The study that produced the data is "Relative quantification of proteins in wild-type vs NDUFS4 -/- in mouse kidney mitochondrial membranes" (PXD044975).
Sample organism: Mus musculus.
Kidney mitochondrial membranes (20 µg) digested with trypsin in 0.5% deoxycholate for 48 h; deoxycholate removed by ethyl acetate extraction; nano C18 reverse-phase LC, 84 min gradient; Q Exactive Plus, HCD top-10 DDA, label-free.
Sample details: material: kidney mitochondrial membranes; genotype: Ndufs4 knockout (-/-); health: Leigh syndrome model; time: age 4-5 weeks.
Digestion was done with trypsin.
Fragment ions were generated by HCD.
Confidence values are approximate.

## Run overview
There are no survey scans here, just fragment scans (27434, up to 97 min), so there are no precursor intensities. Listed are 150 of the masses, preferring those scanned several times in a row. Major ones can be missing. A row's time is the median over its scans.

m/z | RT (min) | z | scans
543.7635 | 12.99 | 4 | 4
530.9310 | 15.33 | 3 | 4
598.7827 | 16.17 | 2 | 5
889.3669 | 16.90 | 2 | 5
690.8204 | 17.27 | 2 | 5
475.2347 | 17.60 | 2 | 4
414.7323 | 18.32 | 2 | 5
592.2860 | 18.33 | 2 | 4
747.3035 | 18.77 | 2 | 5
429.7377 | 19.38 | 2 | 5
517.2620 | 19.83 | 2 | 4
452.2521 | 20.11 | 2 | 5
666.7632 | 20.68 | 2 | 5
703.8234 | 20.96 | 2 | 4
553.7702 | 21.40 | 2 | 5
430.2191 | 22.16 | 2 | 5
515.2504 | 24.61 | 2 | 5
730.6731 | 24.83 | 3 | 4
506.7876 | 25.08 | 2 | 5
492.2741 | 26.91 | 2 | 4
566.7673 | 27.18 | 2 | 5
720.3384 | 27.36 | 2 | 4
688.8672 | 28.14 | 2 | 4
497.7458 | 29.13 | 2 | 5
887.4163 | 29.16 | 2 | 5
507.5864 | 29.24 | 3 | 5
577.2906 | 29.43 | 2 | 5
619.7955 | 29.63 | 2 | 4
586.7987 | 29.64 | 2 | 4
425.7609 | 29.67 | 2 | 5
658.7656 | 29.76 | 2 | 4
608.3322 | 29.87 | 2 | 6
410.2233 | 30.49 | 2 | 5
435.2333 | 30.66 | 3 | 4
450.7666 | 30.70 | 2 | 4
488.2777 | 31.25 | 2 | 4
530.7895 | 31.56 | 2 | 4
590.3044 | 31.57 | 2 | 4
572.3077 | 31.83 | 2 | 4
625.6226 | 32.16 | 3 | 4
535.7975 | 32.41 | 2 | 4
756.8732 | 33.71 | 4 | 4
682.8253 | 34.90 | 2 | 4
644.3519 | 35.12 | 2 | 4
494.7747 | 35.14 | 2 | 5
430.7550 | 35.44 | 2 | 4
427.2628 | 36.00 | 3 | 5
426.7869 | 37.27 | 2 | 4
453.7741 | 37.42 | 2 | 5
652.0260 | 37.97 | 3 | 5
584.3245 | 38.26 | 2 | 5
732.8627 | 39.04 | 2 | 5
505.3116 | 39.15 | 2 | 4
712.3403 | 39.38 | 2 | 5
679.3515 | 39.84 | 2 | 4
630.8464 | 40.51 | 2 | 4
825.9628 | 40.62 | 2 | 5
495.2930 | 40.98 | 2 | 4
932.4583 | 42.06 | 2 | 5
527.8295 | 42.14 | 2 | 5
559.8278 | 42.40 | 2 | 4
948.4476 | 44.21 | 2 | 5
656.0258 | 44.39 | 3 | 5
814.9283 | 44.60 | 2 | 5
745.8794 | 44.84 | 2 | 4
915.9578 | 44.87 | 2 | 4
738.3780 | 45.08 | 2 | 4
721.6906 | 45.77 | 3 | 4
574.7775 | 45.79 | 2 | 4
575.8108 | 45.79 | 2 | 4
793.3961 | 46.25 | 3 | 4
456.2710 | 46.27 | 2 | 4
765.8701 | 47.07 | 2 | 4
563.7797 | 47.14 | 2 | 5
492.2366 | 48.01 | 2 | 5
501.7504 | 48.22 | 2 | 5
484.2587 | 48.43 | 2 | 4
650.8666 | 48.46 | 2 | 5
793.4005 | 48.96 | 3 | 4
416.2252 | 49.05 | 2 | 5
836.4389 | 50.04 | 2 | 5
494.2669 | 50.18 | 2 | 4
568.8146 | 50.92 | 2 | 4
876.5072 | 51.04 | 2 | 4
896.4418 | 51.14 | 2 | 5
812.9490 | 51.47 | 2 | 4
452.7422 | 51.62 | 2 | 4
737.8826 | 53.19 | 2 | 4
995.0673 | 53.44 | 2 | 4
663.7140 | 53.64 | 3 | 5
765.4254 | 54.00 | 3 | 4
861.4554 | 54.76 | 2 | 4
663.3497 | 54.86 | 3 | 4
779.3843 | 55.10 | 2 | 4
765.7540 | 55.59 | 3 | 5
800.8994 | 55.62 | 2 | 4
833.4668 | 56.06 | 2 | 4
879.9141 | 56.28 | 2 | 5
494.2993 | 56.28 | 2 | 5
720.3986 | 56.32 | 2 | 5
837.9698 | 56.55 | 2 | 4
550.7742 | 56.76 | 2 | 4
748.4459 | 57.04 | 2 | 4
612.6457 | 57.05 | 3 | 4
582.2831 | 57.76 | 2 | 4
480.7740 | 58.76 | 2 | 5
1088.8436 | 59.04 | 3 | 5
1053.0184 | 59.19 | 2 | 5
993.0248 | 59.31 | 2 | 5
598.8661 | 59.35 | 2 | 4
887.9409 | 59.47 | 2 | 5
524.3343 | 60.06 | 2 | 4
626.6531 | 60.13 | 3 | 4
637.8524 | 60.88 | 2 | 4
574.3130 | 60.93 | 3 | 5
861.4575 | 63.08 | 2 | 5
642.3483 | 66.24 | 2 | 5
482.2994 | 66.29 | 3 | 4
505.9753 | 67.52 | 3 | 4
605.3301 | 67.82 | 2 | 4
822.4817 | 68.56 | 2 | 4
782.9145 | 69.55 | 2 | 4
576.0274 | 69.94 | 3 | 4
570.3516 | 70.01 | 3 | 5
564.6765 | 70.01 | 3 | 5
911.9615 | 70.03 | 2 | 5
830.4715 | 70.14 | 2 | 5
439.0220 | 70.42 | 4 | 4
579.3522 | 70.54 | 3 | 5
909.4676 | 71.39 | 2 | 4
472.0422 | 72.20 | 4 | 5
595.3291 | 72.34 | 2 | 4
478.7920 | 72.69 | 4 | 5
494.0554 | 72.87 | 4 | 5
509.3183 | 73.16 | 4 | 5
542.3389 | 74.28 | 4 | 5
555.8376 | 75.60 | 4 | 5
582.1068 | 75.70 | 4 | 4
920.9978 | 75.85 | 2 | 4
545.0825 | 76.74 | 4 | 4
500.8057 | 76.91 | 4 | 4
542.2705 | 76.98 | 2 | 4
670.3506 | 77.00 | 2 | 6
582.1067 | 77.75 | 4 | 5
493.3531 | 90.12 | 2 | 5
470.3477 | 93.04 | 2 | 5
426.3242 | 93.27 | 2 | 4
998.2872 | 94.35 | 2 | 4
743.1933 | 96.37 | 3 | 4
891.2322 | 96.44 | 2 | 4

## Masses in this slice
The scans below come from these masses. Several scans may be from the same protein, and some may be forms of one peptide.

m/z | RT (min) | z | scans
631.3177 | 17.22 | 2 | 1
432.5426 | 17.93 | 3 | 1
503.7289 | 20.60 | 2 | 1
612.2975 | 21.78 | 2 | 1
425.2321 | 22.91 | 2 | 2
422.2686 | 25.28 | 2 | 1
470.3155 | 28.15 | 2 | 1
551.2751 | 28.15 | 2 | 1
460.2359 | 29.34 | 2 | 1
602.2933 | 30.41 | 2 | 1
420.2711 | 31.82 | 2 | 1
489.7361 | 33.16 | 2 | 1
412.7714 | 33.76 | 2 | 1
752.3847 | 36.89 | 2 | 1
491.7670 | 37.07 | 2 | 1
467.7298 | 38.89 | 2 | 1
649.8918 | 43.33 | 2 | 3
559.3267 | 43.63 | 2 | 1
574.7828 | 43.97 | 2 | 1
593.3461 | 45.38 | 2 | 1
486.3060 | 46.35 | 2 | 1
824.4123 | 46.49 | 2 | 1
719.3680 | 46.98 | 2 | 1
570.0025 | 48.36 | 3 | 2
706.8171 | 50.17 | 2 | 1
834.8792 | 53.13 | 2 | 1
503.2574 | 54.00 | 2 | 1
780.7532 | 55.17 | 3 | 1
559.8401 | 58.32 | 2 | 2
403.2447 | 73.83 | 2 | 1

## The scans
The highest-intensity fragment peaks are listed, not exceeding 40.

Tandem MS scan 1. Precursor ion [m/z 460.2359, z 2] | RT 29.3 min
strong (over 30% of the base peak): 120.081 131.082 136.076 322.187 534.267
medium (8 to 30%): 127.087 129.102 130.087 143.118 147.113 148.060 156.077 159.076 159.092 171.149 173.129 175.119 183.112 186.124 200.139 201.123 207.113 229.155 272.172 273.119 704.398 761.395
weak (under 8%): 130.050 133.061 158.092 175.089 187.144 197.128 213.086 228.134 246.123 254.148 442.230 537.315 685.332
Peak labels:
175.119,y1+ +R
322.187,y2+ +F
534.267,y4+ +PD
761.395,y6+ +NI
159.076,b2+ +SA
273.119,b3+ +N
158.092,y1-NH3+
131.082,a2+
200.139,NI-CO internal
213.086,PD internal
228.134,NI internal
120.081,imm(F)
What it could be:
  SANIPDFR (high)
Source protein: UDP-glucuronosyltransferase 3A2 (Ugt3a2, Q8JZZ0)

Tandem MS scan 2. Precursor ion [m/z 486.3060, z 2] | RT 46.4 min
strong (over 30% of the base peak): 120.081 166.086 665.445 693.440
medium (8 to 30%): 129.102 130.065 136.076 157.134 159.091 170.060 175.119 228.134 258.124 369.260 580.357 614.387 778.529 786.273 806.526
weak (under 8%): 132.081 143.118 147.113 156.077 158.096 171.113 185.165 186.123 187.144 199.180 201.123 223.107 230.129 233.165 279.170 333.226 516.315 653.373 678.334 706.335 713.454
Peak labels:
166.086,y1+ +F
279.170,y2+ +L
369.260,b3+ +VLR
580.357,b6+ +PGG
693.440,b7+ +L
806.526,b8+ +L
185.165,a2+
665.445,a7+
778.529,a8+
143.118,GL-CO internal
171.113,GL internal
228.134,GGL internal
120.081,imm(F)
What it could be:
  VLRPGGLLF (high)
Source protein: Thiol S-methyltransferase TMT1B (Tmt1b, Q9DD20)

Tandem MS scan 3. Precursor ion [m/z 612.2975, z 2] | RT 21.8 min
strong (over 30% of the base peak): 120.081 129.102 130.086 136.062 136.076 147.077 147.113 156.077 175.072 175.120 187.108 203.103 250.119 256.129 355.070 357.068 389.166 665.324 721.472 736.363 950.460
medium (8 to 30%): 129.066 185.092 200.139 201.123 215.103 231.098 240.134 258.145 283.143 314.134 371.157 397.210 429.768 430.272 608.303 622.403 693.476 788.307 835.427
Peak labels:
147.113,y1+ +K
397.210,y3+ +SY
608.303,y5+ +PN
665.324,y6+ +G
736.363,y7+ +A
835.427,y8+ +V
950.460,y9+ +D
175.072,b2+ +SS
389.166,b4+ +VD
129.102,y1-H2O+
130.086,y1-NH3+
256.129,b3-H2O+
371.157,b4-H2O+
147.077,a2+
136.076,imm(Y)
What it could be:
  SSVDVAGPNSYK (high)
Source protein: 3 beta-hydroxysteroid dehydrogenase/Delta 5-->4-isomerase type 2 (Hsd3b2, P26149) (or a close relative)

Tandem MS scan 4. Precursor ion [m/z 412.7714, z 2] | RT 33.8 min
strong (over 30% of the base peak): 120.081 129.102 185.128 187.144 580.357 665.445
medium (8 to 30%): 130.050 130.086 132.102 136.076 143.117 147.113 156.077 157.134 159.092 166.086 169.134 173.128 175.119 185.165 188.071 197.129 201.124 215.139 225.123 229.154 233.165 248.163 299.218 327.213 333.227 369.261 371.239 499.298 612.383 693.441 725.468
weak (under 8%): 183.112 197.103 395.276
Compared with scan 2, the neutral mass is about 147.07 Da lighter. Shared peaks include scan 2's b3+, b6+ and b7+. Moved by the same mass: scan 2's y2+ to 132.102 (y1+ here).
Peak labels:
132.102,y1+ +L
612.383,y6+
725.468,y7+ +L
369.261,b3+ +VLR
580.357,b6+ +PGG
693.441,b7+ +L
185.165,a2+
665.445,a7+
What it could be:
  VLRPGGLL (high)
Source protein: Thiol S-methyltransferase TMT1B (Tmt1b, Q9DD20)

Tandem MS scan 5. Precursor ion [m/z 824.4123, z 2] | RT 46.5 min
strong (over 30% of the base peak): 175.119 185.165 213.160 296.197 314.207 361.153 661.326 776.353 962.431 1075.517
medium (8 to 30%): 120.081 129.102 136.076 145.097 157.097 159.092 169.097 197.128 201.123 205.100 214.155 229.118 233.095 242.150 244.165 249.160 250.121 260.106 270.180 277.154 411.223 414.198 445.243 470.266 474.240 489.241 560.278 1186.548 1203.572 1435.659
Peak labels:
175.119,y1+ +R
489.241,y4+ +GQE
560.278,y5+ +A
661.326,y6+ +T
776.353,y7+ +D
962.431,y8+ +W
1075.517,y9+ +I
1203.572,y10+ +Q
1435.659,y12+ +TM
213.160,b2+ +LV
314.207,b3+ +T
445.243,b4+ +M
1186.548,y10-NH3+
296.197,b3-H2O+
185.165,a2+
201.123,VT internal
205.100,TM-CO internal
214.155,QI-CO internal
233.095,TM internal
242.150,QI internal
260.106,MQ internal
361.153,TMQ internal
474.240,TMQI internal
159.092,imm(W)
What it could be:
  LVTMQIWDTAGQER (high)
Source protein: Ras-related protein Rab-7a (Rab7a, P51150)

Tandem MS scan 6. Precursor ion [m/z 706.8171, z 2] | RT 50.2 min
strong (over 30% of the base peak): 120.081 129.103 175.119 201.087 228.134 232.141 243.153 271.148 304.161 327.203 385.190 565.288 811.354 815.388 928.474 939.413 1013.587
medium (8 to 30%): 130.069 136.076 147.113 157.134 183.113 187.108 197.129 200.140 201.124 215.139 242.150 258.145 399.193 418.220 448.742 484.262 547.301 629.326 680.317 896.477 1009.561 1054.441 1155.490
Peak labels:
175.119,y1+ +R
232.141,y2+ +G
418.220,y3+ +W
565.288,y4+ +F
680.317,y5+ +D
811.354,y6+ +M
939.413,y7+ +Q
1054.441,y8+ +D
1155.490,y9+ +T
258.145,b3+ +SGL
120.081,imm(F)
What it could be:
  SGLTDQMDFWGR (high)
Source protein: UDP-glucuronosyltransferase 3A2 (Ugt3a2, Q8JZZ0) (or a close relative)

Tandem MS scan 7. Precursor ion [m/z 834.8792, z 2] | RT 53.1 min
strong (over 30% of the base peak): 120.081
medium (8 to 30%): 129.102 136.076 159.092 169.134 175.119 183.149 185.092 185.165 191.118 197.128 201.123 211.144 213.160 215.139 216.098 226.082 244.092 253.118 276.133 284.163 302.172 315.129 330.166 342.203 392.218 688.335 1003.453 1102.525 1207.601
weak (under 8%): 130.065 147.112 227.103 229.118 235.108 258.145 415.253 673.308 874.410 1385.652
Peak labels:
253.118,y2+ +FS
258.145,b2+ +KE
688.335,b6+
874.410,b7+ +W
1003.453,b8+ +E
1102.525,b9+ +V
673.308,b11++ +NE
235.108,y2-H2O+
315.129,NEA internal
120.081,imm(F)
159.092,imm(W)
What it could be:
  KEDIAMWEVNEAFS (high)
Source protein: Acetyl-CoA acetyltransferase, mitochondrial (Acat1, Q8QZT1)

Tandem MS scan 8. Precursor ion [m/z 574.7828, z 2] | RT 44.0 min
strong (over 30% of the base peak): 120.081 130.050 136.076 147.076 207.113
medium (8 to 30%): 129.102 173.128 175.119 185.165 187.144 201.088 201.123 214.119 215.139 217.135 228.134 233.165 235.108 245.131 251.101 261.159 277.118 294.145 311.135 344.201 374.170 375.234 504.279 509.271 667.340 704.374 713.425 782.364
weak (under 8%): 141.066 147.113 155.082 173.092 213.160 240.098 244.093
Peak labels:
147.076,y1+ +Q
294.145,y2+ +F
201.088,b2+ +EA
130.050,y1-NH3+
277.118,y2-NH3+
509.271,b5-H2O+
173.092,a2+
120.081,imm(F)
What it could be:
  EAINVEQAFQ (very low)
Source protein: Ras-related protein Rab-7a (Rab7a, P51150), if the peptide is right

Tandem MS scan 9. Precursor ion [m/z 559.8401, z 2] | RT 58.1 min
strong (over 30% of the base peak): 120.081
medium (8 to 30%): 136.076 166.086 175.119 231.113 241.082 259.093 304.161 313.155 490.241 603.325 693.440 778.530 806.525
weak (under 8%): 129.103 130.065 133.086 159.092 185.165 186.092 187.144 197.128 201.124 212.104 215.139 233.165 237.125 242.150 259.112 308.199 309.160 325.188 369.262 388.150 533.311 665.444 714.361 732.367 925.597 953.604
Relative to scan 2, the neutral mass is about 147.07 Da heavier. Recurring here: scan 2's b3+, b7+, b8+ and y1+.
Peak labels:
166.086,y1+ +F
313.155,y2+ +F
369.262,b3+ +VLR
693.440,b7+
806.525,b8+ +L
185.165,a2+
665.444,a7+
778.530,a8+
212.104,PGG internal
325.188,PGGL internal
120.081,imm(F)
What it could be:
  VLRPGGLLFF (medium)
Source protein: Thiol S-methyltransferase TMT1B (Tmt1b, Q9DD20), if the peptide is right

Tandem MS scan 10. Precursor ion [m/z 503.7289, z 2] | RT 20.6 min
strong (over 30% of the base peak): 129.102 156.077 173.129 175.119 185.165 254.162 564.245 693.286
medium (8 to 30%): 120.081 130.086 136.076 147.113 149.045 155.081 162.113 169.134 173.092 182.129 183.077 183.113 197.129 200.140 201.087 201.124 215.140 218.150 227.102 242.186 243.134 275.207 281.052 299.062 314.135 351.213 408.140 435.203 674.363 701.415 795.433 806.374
Peak labels:
175.119,y1+ +R
435.203,y3+ +ME
564.245,y4+ +E
693.286,y5+ +E
806.374,y6+ +I
201.087,b2+ +EA
183.077,b2-H2O+
173.092,a2+
What it could be:
  EAIEEMER (high)
Source protein: Ferrochelatase, mitochondrial (Fech, P22315)

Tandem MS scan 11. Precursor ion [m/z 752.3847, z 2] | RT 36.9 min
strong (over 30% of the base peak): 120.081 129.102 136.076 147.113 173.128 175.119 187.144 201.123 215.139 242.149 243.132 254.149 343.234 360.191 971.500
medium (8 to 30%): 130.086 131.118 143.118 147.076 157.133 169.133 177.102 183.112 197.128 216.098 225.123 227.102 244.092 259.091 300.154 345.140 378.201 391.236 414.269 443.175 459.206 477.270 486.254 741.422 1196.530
Peak labels:
147.113,y1+ +K
343.234,y3+ +PV
971.500,y9+
486.254,y9++
215.139,b2+ +LT
129.102,y1-H2O+
130.086,y1-NH3+
197.128,b2-H2O+
254.149,b3-H2O+
187.144,a2+
443.175,PETD internal
120.081,imm(F)
What it could be:
  LTGFNPETDSVPVK (medium)
Source protein: Isoleucine--tRNA ligase, mitochondrial (Iars2, Q8BIJ6), if the peptide is right

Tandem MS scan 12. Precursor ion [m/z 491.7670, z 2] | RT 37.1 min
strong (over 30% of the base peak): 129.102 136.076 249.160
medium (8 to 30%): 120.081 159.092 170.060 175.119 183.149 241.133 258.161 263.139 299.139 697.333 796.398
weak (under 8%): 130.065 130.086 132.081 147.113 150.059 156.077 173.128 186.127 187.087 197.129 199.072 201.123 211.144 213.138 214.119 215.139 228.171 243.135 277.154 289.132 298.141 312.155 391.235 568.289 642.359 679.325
Peak labels: none made
What it could be: unidentified

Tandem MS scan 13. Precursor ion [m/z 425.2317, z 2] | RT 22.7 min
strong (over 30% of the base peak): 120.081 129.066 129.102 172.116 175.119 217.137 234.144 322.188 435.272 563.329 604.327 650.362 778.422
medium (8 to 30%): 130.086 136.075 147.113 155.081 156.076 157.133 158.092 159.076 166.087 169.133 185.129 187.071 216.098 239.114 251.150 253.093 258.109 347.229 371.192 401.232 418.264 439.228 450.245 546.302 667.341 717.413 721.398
Peak labels:
175.119,y1+ +R
322.188,y2+ +F
435.272,y3+ +L
563.329,y4+ +Q
650.362,y5+ +S
721.398,y6+ +A
778.422,y7+ +G
129.066,b2+ +AG
158.092,y1-NH3+
546.302,y4-NH3+
159.076,AS internal
216.098,SQ internal
120.081,imm(F)
What it could be:
  AGASQLFR (high)
Source protein: Mitochondrial pyruvate carrier 2 (Mpc2, Q9D023)

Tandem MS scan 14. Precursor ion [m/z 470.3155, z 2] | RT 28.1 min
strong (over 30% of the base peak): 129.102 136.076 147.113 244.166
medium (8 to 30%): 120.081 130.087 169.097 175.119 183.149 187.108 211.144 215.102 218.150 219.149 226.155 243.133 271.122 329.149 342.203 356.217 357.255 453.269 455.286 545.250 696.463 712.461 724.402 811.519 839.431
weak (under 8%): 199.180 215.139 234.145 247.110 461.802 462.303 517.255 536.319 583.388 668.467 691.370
Peak labels:
147.113,y1+ +K
244.166,y2+ +P
357.255,y3+ +L
712.461,y6+ +ELL
811.519,y7+ +V
583.388,b5+
696.463,b6+ +L
129.102,y1-H2O+
130.087,y1-NH3+
226.155,y2-H2O+
211.144,b2-NH3+
453.269,b4-NH3+
668.467,a6+
461.802,parent-NH3++
342.203,VEL internal
356.217,ELL internal
455.286,VELL internal
462.303,parent-NH3++ isotope
What it could be:
  KVELLLPK (high)
Source protein: Mitochondrial pyruvate carrier 2 (Mpc2, Q9D023) (or a close relative)

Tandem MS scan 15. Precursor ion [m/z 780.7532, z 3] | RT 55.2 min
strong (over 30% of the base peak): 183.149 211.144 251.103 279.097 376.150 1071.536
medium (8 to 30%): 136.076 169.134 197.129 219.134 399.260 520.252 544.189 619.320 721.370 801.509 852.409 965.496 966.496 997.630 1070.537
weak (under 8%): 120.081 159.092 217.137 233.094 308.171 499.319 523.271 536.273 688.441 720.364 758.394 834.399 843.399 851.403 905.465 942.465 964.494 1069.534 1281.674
Peak labels:
801.509,y7+
997.630,y9+ +PV
499.319,y9++
843.399,b7+
942.465,b8+ +V
120.081,imm(F)
What it could be:
  STIQEHFVEGSQPVLSDLLLK (low)
Source protein: UDP-glucuronosyltransferase 3A2 (Ugt3a2, Q8JZZ0), if the peptide is right

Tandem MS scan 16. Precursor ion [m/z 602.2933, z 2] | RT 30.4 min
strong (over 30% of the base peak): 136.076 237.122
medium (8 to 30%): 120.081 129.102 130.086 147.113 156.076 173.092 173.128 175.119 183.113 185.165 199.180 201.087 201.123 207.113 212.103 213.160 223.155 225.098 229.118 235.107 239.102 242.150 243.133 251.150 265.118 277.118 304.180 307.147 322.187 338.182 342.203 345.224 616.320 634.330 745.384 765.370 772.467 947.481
Peak labels:
239.102,y2+ +YG
251.150,b2+ +HL
322.187,b3+ +A
634.330,b7+
765.370,b8+ +M
304.180,b3-H2O+
616.320,b7-H2O+
947.481,b10-H2O+
223.155,a2+
212.103,PGG internal
136.076,imm(Y)
What it could be:
  HLAPGGTMVTYG (fairly high)
Source protein: Enoyl-[acyl-carrier-protein] reductase, mitochondrial (Mecr, Q9DCS3)

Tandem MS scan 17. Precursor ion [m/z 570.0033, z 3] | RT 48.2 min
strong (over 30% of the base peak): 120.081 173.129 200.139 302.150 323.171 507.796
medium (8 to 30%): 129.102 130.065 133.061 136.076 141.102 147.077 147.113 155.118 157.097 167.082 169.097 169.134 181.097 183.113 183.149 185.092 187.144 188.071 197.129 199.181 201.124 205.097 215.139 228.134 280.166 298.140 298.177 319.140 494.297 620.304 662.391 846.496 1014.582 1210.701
Peak labels:
147.113,y1+ +K
846.496,y7+
1014.582,y9+ +PA
507.796,y9++
1210.701,y11+ +PV
201.124,b2+ +SL
298.177,b3+ +P
129.102,y1-H2O+
183.113,b2-H2O+
280.166,b3-H2O+
173.129,a2+
494.297,PSLPV internal
What it could be:
  SLPSLPVPALEESLKK (fairly high)
Source protein: Peroxisomal carnitine O-octanoyltransferase (Crot, Q9DC50)

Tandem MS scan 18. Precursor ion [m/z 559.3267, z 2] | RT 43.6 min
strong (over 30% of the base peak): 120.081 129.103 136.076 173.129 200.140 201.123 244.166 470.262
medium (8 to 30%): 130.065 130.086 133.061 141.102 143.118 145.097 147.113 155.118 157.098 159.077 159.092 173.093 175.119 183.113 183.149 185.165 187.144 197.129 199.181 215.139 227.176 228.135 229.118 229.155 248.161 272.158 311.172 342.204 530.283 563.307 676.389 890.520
Peak labels:
147.113,y1+ +K
248.161,y2+ +T
563.307,y5+ +SDI
676.389,y6+ +L
890.520,y8+ +TL
228.135,b2+ +NI
129.103,y1-H2O+
130.086,y1-NH3+
311.172,b3-H2O+
200.140,a2+
What it could be:
  NITLLSDITK (high)
Source protein: Thioredoxin-dependent peroxide reductase, mitochondrial (Prdx3, P20108)

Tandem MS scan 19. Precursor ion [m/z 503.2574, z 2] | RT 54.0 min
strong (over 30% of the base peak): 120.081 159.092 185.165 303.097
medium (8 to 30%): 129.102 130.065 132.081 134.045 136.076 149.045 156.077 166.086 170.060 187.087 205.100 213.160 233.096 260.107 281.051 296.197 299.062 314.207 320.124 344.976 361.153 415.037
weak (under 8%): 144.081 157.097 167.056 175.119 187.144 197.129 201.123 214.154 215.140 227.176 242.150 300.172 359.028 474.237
Peak labels: none made
What it could be: not identified

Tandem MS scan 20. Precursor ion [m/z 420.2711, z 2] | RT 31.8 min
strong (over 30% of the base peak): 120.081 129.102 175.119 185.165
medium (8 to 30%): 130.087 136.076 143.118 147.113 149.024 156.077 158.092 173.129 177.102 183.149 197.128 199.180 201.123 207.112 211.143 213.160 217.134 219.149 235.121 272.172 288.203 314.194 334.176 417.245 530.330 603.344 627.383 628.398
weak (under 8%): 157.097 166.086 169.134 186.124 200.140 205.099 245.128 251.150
Peak labels:
175.119,y1+ +R
417.245,y3+ +IE
530.330,y4+ +L
627.383,y5+ +P
314.194,y5++
213.160,b2+ +LV
158.092,y1-NH3+
185.165,a2+
What it could be:
  LVPLIER (medium)
  VIPIAAQK (very low)
  LVLPLER (very low)
Source protein: Cytoplasmic FMR1-interacting protein 2 (Cyfip2, Q5SQX6) (or a close relative), if the peptide is right

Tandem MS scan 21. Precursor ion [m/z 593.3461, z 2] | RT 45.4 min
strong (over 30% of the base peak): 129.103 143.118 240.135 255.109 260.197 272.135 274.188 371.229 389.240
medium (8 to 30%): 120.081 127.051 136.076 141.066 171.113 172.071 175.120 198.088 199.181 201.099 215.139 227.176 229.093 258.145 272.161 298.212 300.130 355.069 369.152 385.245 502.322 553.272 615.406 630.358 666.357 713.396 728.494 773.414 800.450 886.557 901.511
Peak labels:
260.197,y2+ +KL
389.240,y3+ +E
502.322,y4+ +I
615.406,y5+ +L
728.494,y6+ +L
886.557,y8+ +SA
172.071,b3+ +GGG
229.093,b4+ +G
300.130,b5+ +A
371.229,y3-H2O+
369.152,b6-H2O+
553.272,b8-H2O+
666.357,b9-H2O+
201.099,a4+
272.135,a5+
272.161,SAL internal
298.212,ALL internal
385.245,SALL internal
What it could be:
  GGGGASALLIEKL (high)
Source protein: Acetyl-CoA acetyltransferase, mitochondrial (Acat1, Q8QZT1)

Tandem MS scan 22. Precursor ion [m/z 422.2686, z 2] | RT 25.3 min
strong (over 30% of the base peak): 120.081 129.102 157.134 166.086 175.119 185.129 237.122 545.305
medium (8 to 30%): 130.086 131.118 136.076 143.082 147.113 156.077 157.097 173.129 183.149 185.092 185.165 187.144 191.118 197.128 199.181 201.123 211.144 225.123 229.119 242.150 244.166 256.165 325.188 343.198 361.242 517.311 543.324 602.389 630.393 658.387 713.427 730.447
Peak labels:
147.113,y1+ +K
361.242,y3+ +TL
602.389,y5+ +LQ
730.447,y6+ +Q
242.150,b2+ +IQ
129.102,y1-H2O+
130.086,y1-NH3+
713.427,y6-NH3+
225.123,b2-NH3+
What it could be:
  IQLQTLK (low)
Source protein: UDP-glucuronosyltransferase 3A2 (Ugt3a2, Q8JZZ0) (or a close relative), if the peptide is right

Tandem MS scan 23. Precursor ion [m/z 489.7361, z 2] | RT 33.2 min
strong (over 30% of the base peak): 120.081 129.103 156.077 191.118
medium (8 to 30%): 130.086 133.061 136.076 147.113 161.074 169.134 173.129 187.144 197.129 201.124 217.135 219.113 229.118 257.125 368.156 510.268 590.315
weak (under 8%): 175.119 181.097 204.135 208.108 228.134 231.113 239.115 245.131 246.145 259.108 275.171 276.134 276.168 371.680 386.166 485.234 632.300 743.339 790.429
Peak labels:
156.077,y1+ +H
257.125,y2+ +T
386.166,y3+ +E
485.234,y4+ +V
632.300,y5+ +F
219.113,b2+ +AF
239.115,y2-H2O+
368.156,y3-H2O+
743.339,y6-NH3+
371.680,y6-H2O++
191.118,a2+
201.124,VE-CO internal
229.118,VE internal
276.134,FQ internal
120.081,imm(F)
What it could be:
  AFQFVETH (high)
Source protein: Thioredoxin-dependent peroxide reductase, mitochondrial (Prdx3, P20108)

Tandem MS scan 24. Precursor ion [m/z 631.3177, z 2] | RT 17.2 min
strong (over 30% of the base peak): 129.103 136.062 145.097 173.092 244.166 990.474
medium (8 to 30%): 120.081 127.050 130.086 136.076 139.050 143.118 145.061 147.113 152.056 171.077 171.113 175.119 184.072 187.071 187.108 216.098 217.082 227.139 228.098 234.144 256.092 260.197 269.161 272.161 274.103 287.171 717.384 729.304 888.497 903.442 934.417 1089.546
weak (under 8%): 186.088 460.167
Peak labels:
147.113,y1+ +K
244.166,y2+ +P
717.384,y7+
903.442,y9+ +GE
990.474,y10+ +S
1089.546,y11+ +V
173.092,b2+ +TA
272.161,b3+ +V
129.103,y1-H2O+
130.086,y1-NH3+
227.139,y2-NH3+
145.097,a2+
127.050,SG-H2O internal
143.118,AV-CO internal
145.061,SG internal
171.113,AV internal
187.071,GE internal
187.108,VS internal
256.092,SGE-H2O internal
274.103,SGE internal
What it could be:
  TAVSGEDASTVPK (high)
Source protein: Putative lipid scramblase CLPTM1 (Clptm1, Q8VBZ3)

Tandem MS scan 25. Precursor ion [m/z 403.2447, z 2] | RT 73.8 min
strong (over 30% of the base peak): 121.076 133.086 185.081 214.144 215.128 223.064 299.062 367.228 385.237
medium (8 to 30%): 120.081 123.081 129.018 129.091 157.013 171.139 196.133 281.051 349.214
Peak labels: none made
What it could be: unknown

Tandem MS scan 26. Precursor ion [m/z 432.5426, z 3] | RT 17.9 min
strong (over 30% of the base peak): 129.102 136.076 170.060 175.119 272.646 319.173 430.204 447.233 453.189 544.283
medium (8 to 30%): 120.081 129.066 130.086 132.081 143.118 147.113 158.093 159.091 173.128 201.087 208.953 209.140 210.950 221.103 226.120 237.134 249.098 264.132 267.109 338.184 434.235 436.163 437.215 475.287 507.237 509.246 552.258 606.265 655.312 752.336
Peak labels:
175.119,y1+ +R
319.173,y3+ +GS
447.233,y4+ +Q
544.283,y5+ +P
272.646,y5++
453.189,b3+ +WEH
552.258,b4+ +V
752.336,b6+ +AE
158.093,y1-NH3+
430.204,y4-NH3+
264.132,y5-NH3++
655.312,y6-H2O+
201.087,AE internal
209.140,HV-CO internal
226.120,PQ internal
237.134,HV internal
249.098,EH-H2O internal
267.109,EH internal
437.215,EHVA internal
159.091,imm(W)
What it could be:
  WEHVAEPQGSR (high)
Source protein: Thiol S-methyltransferase TMT1B (Tmt1b, Q9DD20)

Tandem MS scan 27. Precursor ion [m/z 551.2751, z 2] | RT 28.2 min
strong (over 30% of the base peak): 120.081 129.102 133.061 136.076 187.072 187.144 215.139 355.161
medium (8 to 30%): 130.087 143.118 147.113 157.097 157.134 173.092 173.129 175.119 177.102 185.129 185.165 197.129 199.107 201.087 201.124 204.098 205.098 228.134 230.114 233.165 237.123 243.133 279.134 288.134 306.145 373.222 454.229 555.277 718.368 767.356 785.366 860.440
Peak labels:
133.061,y1+ +N
204.098,y2+ +A
199.107,b2+ +TP
555.277,b5+ +EQV
785.366,b7+ +TE
187.072,y2-NH3+
767.356,b7-H2O+
355.161,PEQ internal
454.229,PEQV internal
What it could be:
  TPEQVTEIAN (high)
Source protein: Mitochondrial import inner membrane translocase subunit TIM50 (Timm50, Q9D880)

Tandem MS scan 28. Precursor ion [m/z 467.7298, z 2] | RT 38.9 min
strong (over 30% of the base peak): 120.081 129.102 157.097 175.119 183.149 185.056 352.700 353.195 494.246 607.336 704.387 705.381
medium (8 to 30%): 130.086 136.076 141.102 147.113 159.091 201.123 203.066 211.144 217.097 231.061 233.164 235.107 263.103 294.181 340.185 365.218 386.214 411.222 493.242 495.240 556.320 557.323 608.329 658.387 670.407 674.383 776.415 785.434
Peak labels:
147.113,y1+ +K
294.181,y2+ +F
365.218,y3+ +A
607.336,y5+ +LE
704.387,y6+ +P
352.700,y6++
231.061,b2+ +DD
129.102,y1-H2O+
130.086,y1-NH3+
203.066,a2+
340.185,PLE internal
411.222,PLEA internal
120.081,imm(F)
What it could be:
  DDPLEAFK (high)
Source protein: Mitochondrial import inner membrane translocase subunit TIM50 (Timm50, Q9D880)

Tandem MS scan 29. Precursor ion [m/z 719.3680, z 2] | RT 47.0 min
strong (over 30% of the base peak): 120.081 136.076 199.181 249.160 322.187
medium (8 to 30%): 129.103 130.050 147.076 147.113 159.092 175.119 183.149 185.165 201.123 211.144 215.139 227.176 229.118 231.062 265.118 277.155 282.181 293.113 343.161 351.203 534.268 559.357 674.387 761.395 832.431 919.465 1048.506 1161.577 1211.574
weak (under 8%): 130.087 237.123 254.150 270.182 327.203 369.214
Compared with scan 1, the neutral mass is about 518.26 Da heavier. The peaks in common include scan 1's y1+, y2+, y4+ and y6+.
Peak labels:
175.119,y1+ +R
322.187,y2+ +F
534.268,y4+ +PD
761.395,y6+ +NI
832.431,y7+ +A
919.465,y8+ +S
1048.506,y9+ +E
1211.574,y10+ +Y
227.176,b2+ +LL
199.181,a2+
183.149,IP-CO internal
211.144,IP internal
249.160,LY-CO internal
265.118,YE-CO internal
277.155,LY internal
293.113,YE internal
120.081,imm(F)
136.076,imm(Y)
What it could be:
  LLYESANIPDFR (fairly high)
Source protein: UDP-glucuronosyltransferase 3A2 (Ugt3a2, Q8JZZ0)

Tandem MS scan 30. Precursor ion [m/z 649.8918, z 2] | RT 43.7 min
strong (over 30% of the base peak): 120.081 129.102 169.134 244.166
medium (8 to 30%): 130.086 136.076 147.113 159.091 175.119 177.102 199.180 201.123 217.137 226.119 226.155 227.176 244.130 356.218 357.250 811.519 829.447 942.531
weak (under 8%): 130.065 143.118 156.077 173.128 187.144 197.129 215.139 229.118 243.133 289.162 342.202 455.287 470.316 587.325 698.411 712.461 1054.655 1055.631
Compared with scan 14, the neutral mass is about 359.15 Da heavier. The peaks in common include that scan's y1+, y2+, y3+, y6+ and y7+. Shifted by that mass: that scan's b5+ to 942.531 (b8+ here), b6+ to 1055.631 (b9+ here).
Peak labels:
147.113,y1+ +K
244.166,y2+ +P
357.250,y3+ +L
712.461,y6+ +ELL
811.519,y7+ +V
470.316,y8++ +K
1054.655,y9+ +D
587.325,b5+
829.447,b7+ +EL
942.531,b8+ +L
1055.631,b9+ +L
129.102,y1-H2O+
130.086,y1-NH3+
226.155,y2-H2O+
217.137,a2+
199.180,LL-CO internal
201.123,VE-CO internal
215.139,EL-CO internal
227.176,LL internal
229.118,VE internal
243.133,EL internal
244.130,DK internal
342.202,VEL internal
356.218,ELL internal
455.287,VELL internal
What it could be:
  LMDKVELLLPK (high)
Source protein: Mitochondrial pyruvate carrier 2 (Mpc2, Q9D023)

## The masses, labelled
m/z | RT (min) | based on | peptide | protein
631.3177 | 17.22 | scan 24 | TAVSGEDASTVPK | Clptm1
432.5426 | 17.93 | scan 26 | WEHVAEPQGSR | Tmt1b
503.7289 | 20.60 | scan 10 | EAIEEMER | Fech
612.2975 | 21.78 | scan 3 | SSVDVAGPNSYK | Hsd3b2 (or a close relative)
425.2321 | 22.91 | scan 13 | AGASQLFR | Mpc2
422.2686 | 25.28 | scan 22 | IQLQTLK (uncertain) | Ugt3a2 (or a close relative), if the peptide is right
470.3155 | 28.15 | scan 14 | KVELLLPK | Mpc2 (or a close relative)
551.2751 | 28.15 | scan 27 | TPEQVTEIAN | Timm50
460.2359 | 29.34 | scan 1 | SANIPDFR | Ugt3a2
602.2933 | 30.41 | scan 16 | HLAPGGTMVTYG | Mecr
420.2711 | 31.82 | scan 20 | LVPLIER (uncertain) | Cyfip2 (or a close relative), if the peptide is right
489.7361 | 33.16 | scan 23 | AFQFVETH | Prdx3
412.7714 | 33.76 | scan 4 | VLRPGGLL | Tmt1b
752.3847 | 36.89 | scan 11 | LTGFNPETDSVPVK (uncertain) | Iars2, if the peptide is right
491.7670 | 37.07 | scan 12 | no label | -
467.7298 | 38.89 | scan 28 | DDPLEAFK | Timm50
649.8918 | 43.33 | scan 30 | LMDKVELLLPK | Mpc2
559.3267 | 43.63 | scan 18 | NITLLSDITK | Prdx3
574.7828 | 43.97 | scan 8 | EAINVEQAFQ (only a guess) | Rab7a, if the peptide is right
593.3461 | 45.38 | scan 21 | GGGGASALLIEKL | Acat1
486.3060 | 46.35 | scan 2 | VLRPGGLLF | Tmt1b
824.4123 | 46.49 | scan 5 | LVTMQIWDTAGQER | Rab7a
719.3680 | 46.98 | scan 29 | LLYESANIPDFR | Ugt3a2
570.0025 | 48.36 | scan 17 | SLPSLPVPALEESLKK | Crot
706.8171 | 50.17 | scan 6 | SGLTDQMDFWGR | Ugt3a2 (or a close relative)
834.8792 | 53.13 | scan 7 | KEDIAMWEVNEAFS | Acat1
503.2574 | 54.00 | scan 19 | no label | -
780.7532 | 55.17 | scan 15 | STIQEHFVEGSQPVLSDLLLK (uncertain) | Ugt3a2, if the peptide is right
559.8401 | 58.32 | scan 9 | VLRPGGLLFF (uncertain) | Tmt1b, if the peptide is right
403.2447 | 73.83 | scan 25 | no label | -

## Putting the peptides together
- Scans 1, 6 and 29: 3 peptides of UDP-glucuronosyltransferase 3A2 (Ugt3a2, Q8JZZ0). These scans cover residues 56-67 and 189-200 of its 523 residues. 1 of the peptides could also come from a close relative. Scans 15 and 22 may belong here too.
- Scans 2, 4 and 26: 3 peptides of Thiol S-methyltransferase TMT1B (Tmt1b, Q9DD20). These scans cover residues 163-171 and 173-183 of its 244 residues. Scan 9 may belong here too.
- Scans 7 and 21: 2 peptides of Acetyl-CoA acetyltransferase, mitochondrial (Acat1, Q8QZT1). These scans cover residues 341-354 and 412-424 of its 424 residues.
- Scans 13, 14 and 30: 3 peptides of Mitochondrial pyruvate carrier 2 (Mpc2, Q9D023). These scans cover residues 16-26 and 106-113 of its 127 residues. 1 of the peptides could also come from a close relative.
- Scans 18 and 23: 2 peptides of Thioredoxin-dependent peroxide reductase, mitochondrial (Prdx3, P20108). These scans cover residues 158-167 and 219-226 of its 257 residues.
- Scans 27 and 28: 2 peptides of Mitochondrial import inner membrane translocase subunit TIM50 (Timm50, Q9D880). These scans cover residues 33-42 and 305-312 of its 353 residues.